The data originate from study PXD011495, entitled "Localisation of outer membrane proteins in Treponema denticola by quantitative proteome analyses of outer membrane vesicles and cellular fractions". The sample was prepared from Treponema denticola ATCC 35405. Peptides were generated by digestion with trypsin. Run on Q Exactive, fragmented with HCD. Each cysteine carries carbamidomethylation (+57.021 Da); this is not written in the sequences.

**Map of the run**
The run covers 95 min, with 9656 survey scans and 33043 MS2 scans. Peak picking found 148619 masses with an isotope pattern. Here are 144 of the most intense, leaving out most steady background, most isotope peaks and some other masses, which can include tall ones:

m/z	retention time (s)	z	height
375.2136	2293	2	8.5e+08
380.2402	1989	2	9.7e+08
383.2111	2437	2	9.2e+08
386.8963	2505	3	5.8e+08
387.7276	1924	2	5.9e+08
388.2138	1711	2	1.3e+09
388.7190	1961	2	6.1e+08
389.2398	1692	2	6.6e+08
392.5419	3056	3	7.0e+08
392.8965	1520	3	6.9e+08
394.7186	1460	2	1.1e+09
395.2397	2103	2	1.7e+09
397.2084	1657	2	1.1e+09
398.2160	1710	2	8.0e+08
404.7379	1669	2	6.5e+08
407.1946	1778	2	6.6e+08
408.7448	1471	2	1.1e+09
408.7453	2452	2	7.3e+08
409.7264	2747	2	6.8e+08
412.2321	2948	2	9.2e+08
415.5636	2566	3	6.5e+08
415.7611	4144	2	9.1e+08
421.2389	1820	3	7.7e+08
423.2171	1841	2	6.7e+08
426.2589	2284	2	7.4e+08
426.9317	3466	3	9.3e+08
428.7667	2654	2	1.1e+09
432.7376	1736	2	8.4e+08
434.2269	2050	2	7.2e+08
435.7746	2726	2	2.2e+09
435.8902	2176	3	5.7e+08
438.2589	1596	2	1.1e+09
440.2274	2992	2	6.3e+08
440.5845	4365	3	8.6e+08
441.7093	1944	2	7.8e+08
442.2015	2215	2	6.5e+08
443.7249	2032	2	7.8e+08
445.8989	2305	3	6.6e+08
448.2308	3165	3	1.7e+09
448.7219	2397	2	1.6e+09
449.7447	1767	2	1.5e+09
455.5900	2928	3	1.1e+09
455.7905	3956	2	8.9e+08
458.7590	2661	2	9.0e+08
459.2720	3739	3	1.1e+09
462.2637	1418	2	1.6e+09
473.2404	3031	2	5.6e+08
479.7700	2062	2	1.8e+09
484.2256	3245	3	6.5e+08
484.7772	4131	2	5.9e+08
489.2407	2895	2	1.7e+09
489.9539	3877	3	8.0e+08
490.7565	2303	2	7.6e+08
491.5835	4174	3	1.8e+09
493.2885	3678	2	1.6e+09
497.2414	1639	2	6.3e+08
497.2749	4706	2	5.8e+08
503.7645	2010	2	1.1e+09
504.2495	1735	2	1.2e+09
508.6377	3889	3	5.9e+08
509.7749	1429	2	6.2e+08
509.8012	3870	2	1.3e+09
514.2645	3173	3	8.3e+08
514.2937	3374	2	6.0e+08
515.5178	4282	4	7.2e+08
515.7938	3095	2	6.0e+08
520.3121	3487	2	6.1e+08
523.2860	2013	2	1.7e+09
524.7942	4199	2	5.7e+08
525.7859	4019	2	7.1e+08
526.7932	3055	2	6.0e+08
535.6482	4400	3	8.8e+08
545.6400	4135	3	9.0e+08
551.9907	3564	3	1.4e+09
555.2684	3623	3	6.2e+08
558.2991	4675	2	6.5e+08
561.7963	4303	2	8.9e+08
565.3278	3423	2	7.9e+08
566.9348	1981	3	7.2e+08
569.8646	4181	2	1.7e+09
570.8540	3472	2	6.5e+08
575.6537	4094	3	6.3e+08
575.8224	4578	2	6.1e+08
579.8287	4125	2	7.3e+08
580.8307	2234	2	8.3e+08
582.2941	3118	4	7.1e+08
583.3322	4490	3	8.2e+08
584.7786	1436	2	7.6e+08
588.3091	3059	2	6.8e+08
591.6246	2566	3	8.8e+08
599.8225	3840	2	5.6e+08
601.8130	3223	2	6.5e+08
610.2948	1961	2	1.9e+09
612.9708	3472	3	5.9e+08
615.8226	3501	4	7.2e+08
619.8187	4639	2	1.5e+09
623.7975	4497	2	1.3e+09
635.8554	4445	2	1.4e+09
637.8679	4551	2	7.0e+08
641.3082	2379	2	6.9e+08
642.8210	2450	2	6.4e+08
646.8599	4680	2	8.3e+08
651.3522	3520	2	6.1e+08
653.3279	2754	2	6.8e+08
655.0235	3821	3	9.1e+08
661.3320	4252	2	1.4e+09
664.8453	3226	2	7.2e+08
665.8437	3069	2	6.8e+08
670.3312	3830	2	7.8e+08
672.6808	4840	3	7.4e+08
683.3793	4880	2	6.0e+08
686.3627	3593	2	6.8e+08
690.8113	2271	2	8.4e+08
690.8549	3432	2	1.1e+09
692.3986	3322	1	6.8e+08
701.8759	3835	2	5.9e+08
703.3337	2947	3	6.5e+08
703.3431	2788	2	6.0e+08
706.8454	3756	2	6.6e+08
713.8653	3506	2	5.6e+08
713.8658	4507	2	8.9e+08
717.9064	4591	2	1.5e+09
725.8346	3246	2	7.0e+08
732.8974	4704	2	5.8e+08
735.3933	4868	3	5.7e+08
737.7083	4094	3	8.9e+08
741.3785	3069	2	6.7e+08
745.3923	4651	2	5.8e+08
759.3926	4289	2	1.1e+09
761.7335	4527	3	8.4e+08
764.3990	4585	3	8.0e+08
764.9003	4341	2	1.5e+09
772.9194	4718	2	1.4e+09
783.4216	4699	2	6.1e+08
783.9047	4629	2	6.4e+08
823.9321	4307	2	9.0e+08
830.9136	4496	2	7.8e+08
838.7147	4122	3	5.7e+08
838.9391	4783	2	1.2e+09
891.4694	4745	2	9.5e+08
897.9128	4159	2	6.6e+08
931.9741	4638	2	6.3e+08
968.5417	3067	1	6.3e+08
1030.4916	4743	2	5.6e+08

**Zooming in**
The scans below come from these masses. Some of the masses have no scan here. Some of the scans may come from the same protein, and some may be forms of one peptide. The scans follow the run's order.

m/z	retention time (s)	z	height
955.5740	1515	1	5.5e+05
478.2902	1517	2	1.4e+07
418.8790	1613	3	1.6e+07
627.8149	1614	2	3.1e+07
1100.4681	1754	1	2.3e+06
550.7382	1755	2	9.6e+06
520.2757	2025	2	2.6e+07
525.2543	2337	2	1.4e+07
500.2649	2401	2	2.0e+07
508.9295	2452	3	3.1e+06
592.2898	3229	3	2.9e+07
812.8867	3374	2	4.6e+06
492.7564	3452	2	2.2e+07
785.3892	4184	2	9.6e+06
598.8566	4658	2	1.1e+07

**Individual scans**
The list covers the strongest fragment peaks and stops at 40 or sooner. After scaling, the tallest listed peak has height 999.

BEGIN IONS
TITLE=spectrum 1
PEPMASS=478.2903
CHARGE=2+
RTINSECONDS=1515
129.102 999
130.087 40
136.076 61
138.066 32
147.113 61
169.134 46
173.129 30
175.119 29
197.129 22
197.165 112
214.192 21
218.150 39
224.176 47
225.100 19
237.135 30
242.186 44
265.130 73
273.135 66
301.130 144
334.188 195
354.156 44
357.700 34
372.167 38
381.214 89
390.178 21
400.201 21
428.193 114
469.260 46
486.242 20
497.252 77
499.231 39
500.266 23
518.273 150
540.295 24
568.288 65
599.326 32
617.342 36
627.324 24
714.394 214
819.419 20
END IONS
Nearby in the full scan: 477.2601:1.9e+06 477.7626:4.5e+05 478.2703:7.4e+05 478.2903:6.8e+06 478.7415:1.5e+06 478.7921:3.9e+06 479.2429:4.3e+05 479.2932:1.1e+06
Candidate: KIPVHYAK
Posterior probability: 99%
Next best: none found
Source protein: Protein translocase subunit SecY (secY, Q73PL2)
Peak annotations: {"y1-H2O": 129.102, "y6": 714.394, "PVH internal": 334.188, "y4": 518.273, "y3": 381.214, "PVHY internal": 497.252, "PVHYA internal": 568.288, "Imm-Y": 136.076, "y1": 147.113, "b2-H2O": 224.176, "b2": 242.186, "y1-NH3": 130.087, "y2": 218.150, "HYA internal": 372.167, "y5": 617.342, "y6++": 357.700, "VHY internal": 400.201, "a2": 214.192}

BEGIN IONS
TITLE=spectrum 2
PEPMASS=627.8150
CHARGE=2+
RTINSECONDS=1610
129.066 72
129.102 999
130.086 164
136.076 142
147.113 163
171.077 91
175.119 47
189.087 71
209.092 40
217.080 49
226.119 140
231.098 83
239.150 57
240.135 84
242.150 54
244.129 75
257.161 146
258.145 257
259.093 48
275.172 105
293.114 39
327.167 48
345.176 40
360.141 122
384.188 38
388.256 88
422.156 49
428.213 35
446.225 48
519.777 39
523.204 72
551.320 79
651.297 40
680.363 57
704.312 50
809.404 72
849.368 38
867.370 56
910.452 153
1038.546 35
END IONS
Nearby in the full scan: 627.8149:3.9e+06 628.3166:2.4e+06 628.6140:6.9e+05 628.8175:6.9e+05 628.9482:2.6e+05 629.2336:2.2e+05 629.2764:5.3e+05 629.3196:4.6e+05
Candidate: TDKTEEYLQK
Posterior probability: 99%
Next best: none found
Source protein: Protein translocase subunit SecY (secY, Q73PL2)
Peak annotations: {"y1-H2O": 129.102, "y2-NH3": 258.145, "y1-NH3": 130.086, "y1": 147.113, "y7": 910.452, "y2-H2O": 257.161, "Imm-Y": 136.076, "TEE internal": 360.141, "y2": 275.172, "y3": 388.256, "TE internal": 231.098, "y4": 551.320, "DK internal": 244.129, "TEEY internal": 523.204, "y6": 809.404, "a2": 189.087, "y5": 680.363, "b7": 867.370, "LQ internal": 242.150, "b6": 704.312, "b2": 217.080, "EEY internal": 422.156, "b3-H2O": 327.167, "EE internal": 259.093, "b4": 446.225, "b3": 345.176, "y8++": 519.777, "EY internal": 293.114, "b7-H2O": 849.368, "b4-H2O": 428.213, "y8": 1038.546}

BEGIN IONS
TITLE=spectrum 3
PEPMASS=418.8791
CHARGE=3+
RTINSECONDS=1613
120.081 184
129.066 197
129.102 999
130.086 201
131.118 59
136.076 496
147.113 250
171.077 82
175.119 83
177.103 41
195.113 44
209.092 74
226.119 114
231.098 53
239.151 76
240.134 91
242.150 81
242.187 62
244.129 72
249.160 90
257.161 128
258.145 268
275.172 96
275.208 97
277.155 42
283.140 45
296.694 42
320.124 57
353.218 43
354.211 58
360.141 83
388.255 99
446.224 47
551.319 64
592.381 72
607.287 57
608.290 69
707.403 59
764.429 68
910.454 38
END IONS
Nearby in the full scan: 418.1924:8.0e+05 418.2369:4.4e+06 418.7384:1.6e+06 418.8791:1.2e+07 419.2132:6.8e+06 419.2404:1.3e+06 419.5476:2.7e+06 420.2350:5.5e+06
Same neutral mass as scan 2, at another charge and at about the same time. Shared peaks include scan 2's b4, y1, y2, y3, y4 and y7.
Candidate: TDKTEEYLQK
Posterior probability: 99%
Next best: none found
Source protein: Protein translocase subunit SecY (secY, Q73PL2)
Peak annotations: {"y1-H2O": 129.102, "Imm-Y": 136.076, "y2-NH3": 258.145, "y1": 147.113, "y1-NH3": 130.086, "y2-H2O": 257.161, "y3": 388.255, "y2": 275.172, "TEE internal": 360.141, "y4": 551.319, "b4": 446.224, "y7": 910.454}

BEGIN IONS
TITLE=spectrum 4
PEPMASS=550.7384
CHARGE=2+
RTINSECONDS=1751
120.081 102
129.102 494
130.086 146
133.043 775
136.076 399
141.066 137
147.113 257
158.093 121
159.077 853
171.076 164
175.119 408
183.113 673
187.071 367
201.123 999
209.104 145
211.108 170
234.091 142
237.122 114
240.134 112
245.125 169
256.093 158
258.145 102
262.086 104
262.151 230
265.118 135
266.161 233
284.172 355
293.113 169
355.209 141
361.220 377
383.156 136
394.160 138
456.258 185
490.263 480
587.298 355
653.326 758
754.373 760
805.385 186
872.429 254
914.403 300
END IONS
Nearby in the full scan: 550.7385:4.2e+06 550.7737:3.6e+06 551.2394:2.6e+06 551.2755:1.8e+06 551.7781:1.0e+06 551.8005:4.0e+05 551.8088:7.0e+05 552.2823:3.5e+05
Candidate: DACTYEVSR
Posterior probability: 99%
Next best: none found
Source protein: Aspartyl/glutamyl-tRNA(Asn/Gln) amidotransferase subunit B (gatB, P61348)
Peak annotations: {"a2": 159.077, "Imm-C(cam)": 133.043, "y6": 754.373, "y5": 653.326, "y4": 490.263, "y1": 175.119, "Imm-Y": 136.076, "y3": 361.220, "b2": 187.071, "y7": 914.403, "y2": 262.151, "y2-NH3": 245.125, "YE internal": 293.113, "CT-CO internal": 234.091, "TYE internal": 394.160, "TY internal": 265.118, "y1-NH3": 158.093, "y4-NH3++": 237.122, "CT internal": 262.086}

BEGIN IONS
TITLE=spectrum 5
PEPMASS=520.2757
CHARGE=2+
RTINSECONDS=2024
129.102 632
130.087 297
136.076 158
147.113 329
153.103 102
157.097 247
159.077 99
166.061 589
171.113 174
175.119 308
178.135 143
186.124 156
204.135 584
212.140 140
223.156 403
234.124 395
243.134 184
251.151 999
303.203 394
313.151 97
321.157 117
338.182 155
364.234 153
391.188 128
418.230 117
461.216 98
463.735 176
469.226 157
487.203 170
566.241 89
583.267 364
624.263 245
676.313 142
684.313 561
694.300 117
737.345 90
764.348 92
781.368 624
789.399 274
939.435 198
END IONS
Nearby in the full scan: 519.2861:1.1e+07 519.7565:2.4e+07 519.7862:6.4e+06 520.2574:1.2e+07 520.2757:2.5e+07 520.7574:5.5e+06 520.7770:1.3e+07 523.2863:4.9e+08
Candidate: IHLEEDVGK
Posterior probability: 99%
Next best: none found
Source protein: Aspartyl/glutamyl-tRNA(Asn/Gln) amidotransferase subunit B (gatB, P61348)
Peak annotations: {"b2": 251.151, "y1-H2O": 129.102, "y2": 204.135, "a2": 223.156, "y3": 303.203, "y1": 147.113, "y1-NH3": 130.087, "y7": 789.399, "y8++": 463.735, "LEED internal": 487.203, "y2-H2O": 186.124, "b3": 364.234, "y6": 676.313, "y4": 418.230, "b6": 737.345}
Apparently also in the isolation window: VGTPTNMYR/2 at m/z 519.76, with b2 157.097, y1 175.119, y2 338.182, y3 469.226, y4 583.267, y5 684.313, y6 781.368, y8 939.435

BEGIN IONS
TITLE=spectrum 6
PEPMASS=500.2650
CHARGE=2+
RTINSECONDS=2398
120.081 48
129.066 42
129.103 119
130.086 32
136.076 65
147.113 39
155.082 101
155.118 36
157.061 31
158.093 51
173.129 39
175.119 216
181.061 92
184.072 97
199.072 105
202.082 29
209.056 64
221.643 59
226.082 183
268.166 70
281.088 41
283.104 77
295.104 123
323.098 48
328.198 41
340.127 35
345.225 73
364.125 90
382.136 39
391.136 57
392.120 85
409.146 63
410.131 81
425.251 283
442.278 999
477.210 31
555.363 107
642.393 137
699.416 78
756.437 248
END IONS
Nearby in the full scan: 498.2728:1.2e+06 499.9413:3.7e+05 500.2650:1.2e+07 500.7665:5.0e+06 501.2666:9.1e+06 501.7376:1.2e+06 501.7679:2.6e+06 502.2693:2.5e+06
Candidate: ENGGSIPGIR
Posterior probability: 99%
Next best: none found
Source protein: Protein translocase subunit SecY (secY, Q73PL2)
Peak annotations: {"y4": 442.278, "y4-NH3": 425.251, "y8": 756.437, "y1": 175.119, "b2-H2O": 226.082, "y6": 642.393, "y5": 555.363, "PG internal": 155.082, "GGS-H2O internal": 184.072, "y7": 699.416, "b3-H2O": 283.104, "y3": 345.225, "IPG internal": 268.166, "y1-NH3": 158.093, "y3-NH3": 328.198, "b4-H2O": 340.127, "GGS internal": 202.082}

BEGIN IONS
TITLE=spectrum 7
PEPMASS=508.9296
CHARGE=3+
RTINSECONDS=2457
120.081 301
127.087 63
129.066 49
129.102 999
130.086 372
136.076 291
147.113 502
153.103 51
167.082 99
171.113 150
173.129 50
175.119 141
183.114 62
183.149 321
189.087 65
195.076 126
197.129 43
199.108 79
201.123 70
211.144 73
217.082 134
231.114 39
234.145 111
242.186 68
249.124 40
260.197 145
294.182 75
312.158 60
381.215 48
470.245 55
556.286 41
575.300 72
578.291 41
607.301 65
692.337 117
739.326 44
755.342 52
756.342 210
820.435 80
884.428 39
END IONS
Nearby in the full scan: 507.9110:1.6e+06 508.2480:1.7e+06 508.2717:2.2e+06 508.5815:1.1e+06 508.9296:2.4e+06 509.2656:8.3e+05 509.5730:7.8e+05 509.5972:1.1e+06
Candidate: TPISEIKNM[Oxidation]NSFK
Posterior probability: 99%
Next best: none found
Source protein: Aspartyl/glutamyl-tRNA(Asn/Gln) amidotransferase subunit B (gatB, P61348)
Peak annotations: {"y1-H2O": 129.102, "y1": 147.113, "y1-NH3": 130.086, "Imm-F": 120.081, "y6": 756.342, "a2": 171.113, "y6-CH4SO": 692.337, "y7-CH4SO": 820.435, "b2": 199.108, "y2": 294.182, "y10-CH4SO++": 575.300, "y10++": 607.301, "y3": 381.215, "y5-CH4SO": 578.291, "y7": 884.428}

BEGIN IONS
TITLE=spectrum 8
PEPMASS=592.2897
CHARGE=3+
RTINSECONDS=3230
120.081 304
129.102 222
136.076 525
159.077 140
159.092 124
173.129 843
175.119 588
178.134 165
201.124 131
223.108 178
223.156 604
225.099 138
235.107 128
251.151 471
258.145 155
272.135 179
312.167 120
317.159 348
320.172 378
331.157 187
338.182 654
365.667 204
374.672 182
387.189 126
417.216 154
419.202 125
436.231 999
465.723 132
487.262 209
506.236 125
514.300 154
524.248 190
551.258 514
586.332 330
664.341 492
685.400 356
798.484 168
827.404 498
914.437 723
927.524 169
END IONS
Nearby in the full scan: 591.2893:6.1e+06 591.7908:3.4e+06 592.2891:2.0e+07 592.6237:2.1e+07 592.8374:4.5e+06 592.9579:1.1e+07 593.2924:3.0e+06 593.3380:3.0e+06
Candidate: SLHIEGSHSYIDFNR
Posterior probability: 99%
Next best: none found
Source protein: Aspartyl/glutamyl-tRNA(Asn/Gln) amidotransferase subunit B (gatB, P61348)
Peak annotations: {"y3": 436.231, "a2": 173.129, "y7": 914.437, "b3": 338.182, "LH-CO internal": 223.156, "y1": 175.119, "Imm-Y": 136.076, "y4": 551.258, "y6": 827.404, "y5": 664.341, "LH internal": 251.151, "b3-H2O": 320.172, "Imm-F": 120.081, "y2-NH3": 272.135, "SH internal": 225.099, "b9-H2O++": 465.723, "b2": 201.124, "IEGS internal": 387.189, "y3-NH3": 419.202}

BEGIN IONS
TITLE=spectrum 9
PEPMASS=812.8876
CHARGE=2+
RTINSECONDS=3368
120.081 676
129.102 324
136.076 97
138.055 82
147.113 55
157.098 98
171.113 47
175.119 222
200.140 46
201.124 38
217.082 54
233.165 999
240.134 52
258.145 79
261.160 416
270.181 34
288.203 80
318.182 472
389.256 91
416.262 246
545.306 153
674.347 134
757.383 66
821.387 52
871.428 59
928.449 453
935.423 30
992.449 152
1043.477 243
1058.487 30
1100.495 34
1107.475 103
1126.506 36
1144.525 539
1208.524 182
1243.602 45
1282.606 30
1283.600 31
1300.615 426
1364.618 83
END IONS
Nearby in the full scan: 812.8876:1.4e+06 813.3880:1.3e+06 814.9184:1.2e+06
Candidate: FIGVTDGNM[Oxidation]EEGALR
Posterior probability: 99%
Next best: none found
Source protein: Aspartyl/glutamyl-tRNA(Asn/Gln) amidotransferase subunit B (gatB, P61348)
Peak annotations: {"a2": 233.165, "Imm-F": 120.081, "y11-CH4SO": 1144.525, "b3": 318.182, "y9-CH4SO": 928.449, "y13-CH4SO": 1300.615, "b2": 261.160, "GV-CO internal": 129.102, "y4": 416.262, "y10-CH4SO": 1043.477, "y1": 175.119, "y11": 1208.524, "y5": 545.306, "y9": 992.449, "y6": 674.347, "y10": 1107.475, "GV internal": 157.098, "y13": 1364.618, "y2": 288.203, "GVT internal": 258.145, "y7-CH4SO": 757.383, "y8-CH4SO": 871.428, "TD internal": 217.082, "GVT-H2O internal": 240.134, "y7": 821.387, "IG internal": 171.113, "VT internal": 201.124, "IGV internal": 270.181, "y8": 935.423}

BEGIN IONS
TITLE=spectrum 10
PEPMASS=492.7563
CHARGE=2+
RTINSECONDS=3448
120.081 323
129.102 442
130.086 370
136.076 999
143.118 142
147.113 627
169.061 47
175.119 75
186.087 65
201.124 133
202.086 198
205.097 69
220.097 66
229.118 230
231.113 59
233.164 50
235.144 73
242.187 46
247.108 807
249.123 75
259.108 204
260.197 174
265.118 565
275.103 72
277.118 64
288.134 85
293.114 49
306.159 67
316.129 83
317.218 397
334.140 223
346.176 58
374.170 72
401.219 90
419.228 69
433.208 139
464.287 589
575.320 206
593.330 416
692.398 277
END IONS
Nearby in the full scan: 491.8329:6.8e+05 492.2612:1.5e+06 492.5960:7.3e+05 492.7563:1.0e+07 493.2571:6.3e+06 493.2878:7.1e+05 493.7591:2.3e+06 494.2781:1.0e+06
Candidate: EYVEFGIK
Posterior probability: 99%
Next best: none found
Source protein: Aspartyl/glutamyl-tRNA(Asn/Gln) amidotransferase subunit B (gatB, P61348)
Peak annotations: {"Imm-Y": 136.076, "y1": 147.113, "y4": 464.287, "a2": 265.118, "y1-H2O": 129.102, "y5": 593.330, "y3": 317.218, "y1-NH3": 130.086, "Imm-F": 120.081, "y6": 692.398, "VE internal": 229.118, "EFG internal": 334.140, "y5-H2O": 575.320, "EF-H2O internal": 259.108, "y2": 260.197, "VEFG internal": 433.208, "VE-CO internal": 201.124, "EFG-H2O internal": 316.129, "EF-CO internal": 249.123, "b3-H2O": 374.170, "b2-H2O": 275.103, "y7-H2O++": 419.228, "FG internal": 205.097, "EF internal": 277.118, "b2": 293.114, "y2-H2O": 242.187}

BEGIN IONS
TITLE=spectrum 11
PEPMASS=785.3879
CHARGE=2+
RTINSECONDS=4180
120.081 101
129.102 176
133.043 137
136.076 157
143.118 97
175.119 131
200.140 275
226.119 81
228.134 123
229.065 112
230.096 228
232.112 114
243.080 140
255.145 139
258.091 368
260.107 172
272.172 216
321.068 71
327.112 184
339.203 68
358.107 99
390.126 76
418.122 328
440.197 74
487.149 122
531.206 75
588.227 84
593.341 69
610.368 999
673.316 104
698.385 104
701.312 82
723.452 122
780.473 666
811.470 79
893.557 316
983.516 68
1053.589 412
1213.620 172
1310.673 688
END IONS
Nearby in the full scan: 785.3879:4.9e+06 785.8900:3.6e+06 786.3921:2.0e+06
Candidate: VCPCCLGLPGALPR
Posterior probability: 99%
Next best: none found
Source protein: Aspartyl/glutamyl-tRNA(Asn/Gln) amidotransferase subunit B (gatB, P61348)
Peak annotations: {"y6": 610.368, "y12": 1310.673, "y8": 780.473, "y10": 1053.589, "CP internal": 258.091, "CPC internal": 418.122, "y9": 893.557, "CP-CO internal": 230.096, "y2": 272.172, "y11": 1213.620, "b2": 260.107, "y2-NH3": 255.145, "Imm-C(cam)": 133.043, "y1": 175.119, "y7": 723.452, "a2": 232.112, "PCCLG internal": 588.227, "PCCLGL internal": 701.312, "PGA internal": 226.119, "PCCL internal": 531.206, "CC internal": 321.068, "y6-NH3": 593.341, "LPGA internal": 339.203}

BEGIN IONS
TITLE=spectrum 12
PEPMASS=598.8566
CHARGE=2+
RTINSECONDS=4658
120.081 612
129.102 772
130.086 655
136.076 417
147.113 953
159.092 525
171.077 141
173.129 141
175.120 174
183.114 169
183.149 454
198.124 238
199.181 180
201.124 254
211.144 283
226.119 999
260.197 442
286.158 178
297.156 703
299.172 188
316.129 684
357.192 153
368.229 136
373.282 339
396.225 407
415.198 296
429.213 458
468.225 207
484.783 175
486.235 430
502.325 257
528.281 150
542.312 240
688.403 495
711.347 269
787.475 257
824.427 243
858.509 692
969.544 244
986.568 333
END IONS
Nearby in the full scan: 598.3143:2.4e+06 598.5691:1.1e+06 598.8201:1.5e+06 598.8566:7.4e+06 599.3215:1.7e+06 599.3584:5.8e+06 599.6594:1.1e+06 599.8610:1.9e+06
Candidate: LPQAVWELIK
Posterior probability: 99%
Next best: none found
Source protein: Protein translocase subunit SecY (secY, Q73PL2)
Peak annotations: {"PQ internal": 226.119, "y1": 147.113, "y1-H2O": 129.102, "PQA internal": 297.156, "y7": 858.509, "WE internal": 316.129, "y1-NH3": 130.086, "Imm-W": 159.092, "y5": 688.403, "WEL internal": 429.213, "a2": 183.149, "y2": 260.197, "AVWE internal": 486.235, "PQAV internal": 396.225, "y3": 373.282, "y8": 986.568, "VWE internal": 415.198, "b2": 211.144, "PQAVWE internal": 711.347, "y4": 502.325, "y6": 787.475, "y8-NH3": 969.544, "b7": 824.427, "y9++": 542.312, "PQ-CO internal": 198.124, "QAV internal": 299.172, "VW internal": 286.158, "y8-H2O++": 484.783, "AVW internal": 357.192, "VWEL internal": 528.281}

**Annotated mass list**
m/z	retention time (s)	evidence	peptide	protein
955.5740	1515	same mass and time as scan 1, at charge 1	KIPVHYAK	secY
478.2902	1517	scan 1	KIPVHYAK	secY
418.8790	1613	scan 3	TDKTEEYLQK	secY
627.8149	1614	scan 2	TDKTEEYLQK	secY
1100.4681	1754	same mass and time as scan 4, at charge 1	DACTYEVSR	gatB
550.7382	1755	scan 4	DACTYEVSR	gatB
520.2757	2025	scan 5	IHLEEDVGK	gatB
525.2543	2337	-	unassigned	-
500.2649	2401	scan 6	ENGGSIPGIR	secY
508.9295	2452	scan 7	TPISEIKNM[Oxidation]NSFK	gatB
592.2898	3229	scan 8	SLHIEGSHSYIDFNR	gatB
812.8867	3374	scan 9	FIGVTDGNM[Oxidation]EEGALR	gatB
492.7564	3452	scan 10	EYVEFGIK	gatB
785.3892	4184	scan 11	VCPCCLGLPGALPR	gatB
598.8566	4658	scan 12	LPQAVWELIK	secY

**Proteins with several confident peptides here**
- Scans 1, 2, 3, 6 and 12: 4 peptides of Protein translocase subunit SecY (secY, Q73PL2). These scans cover residues 193-202, 237-244 and 340-359 of its 438 residues.
- Scans 4, 5, 7, 8, 9, 10 and 11: 7 peptides of Aspartyl/glutamyl-tRNA(Asn/Gln) amidotransferase subunit B (gatB, P61348). These scans cover residues 43-56, 60-67, 132-155, 188-202, 220-232 and 236-244 of its 493 residues.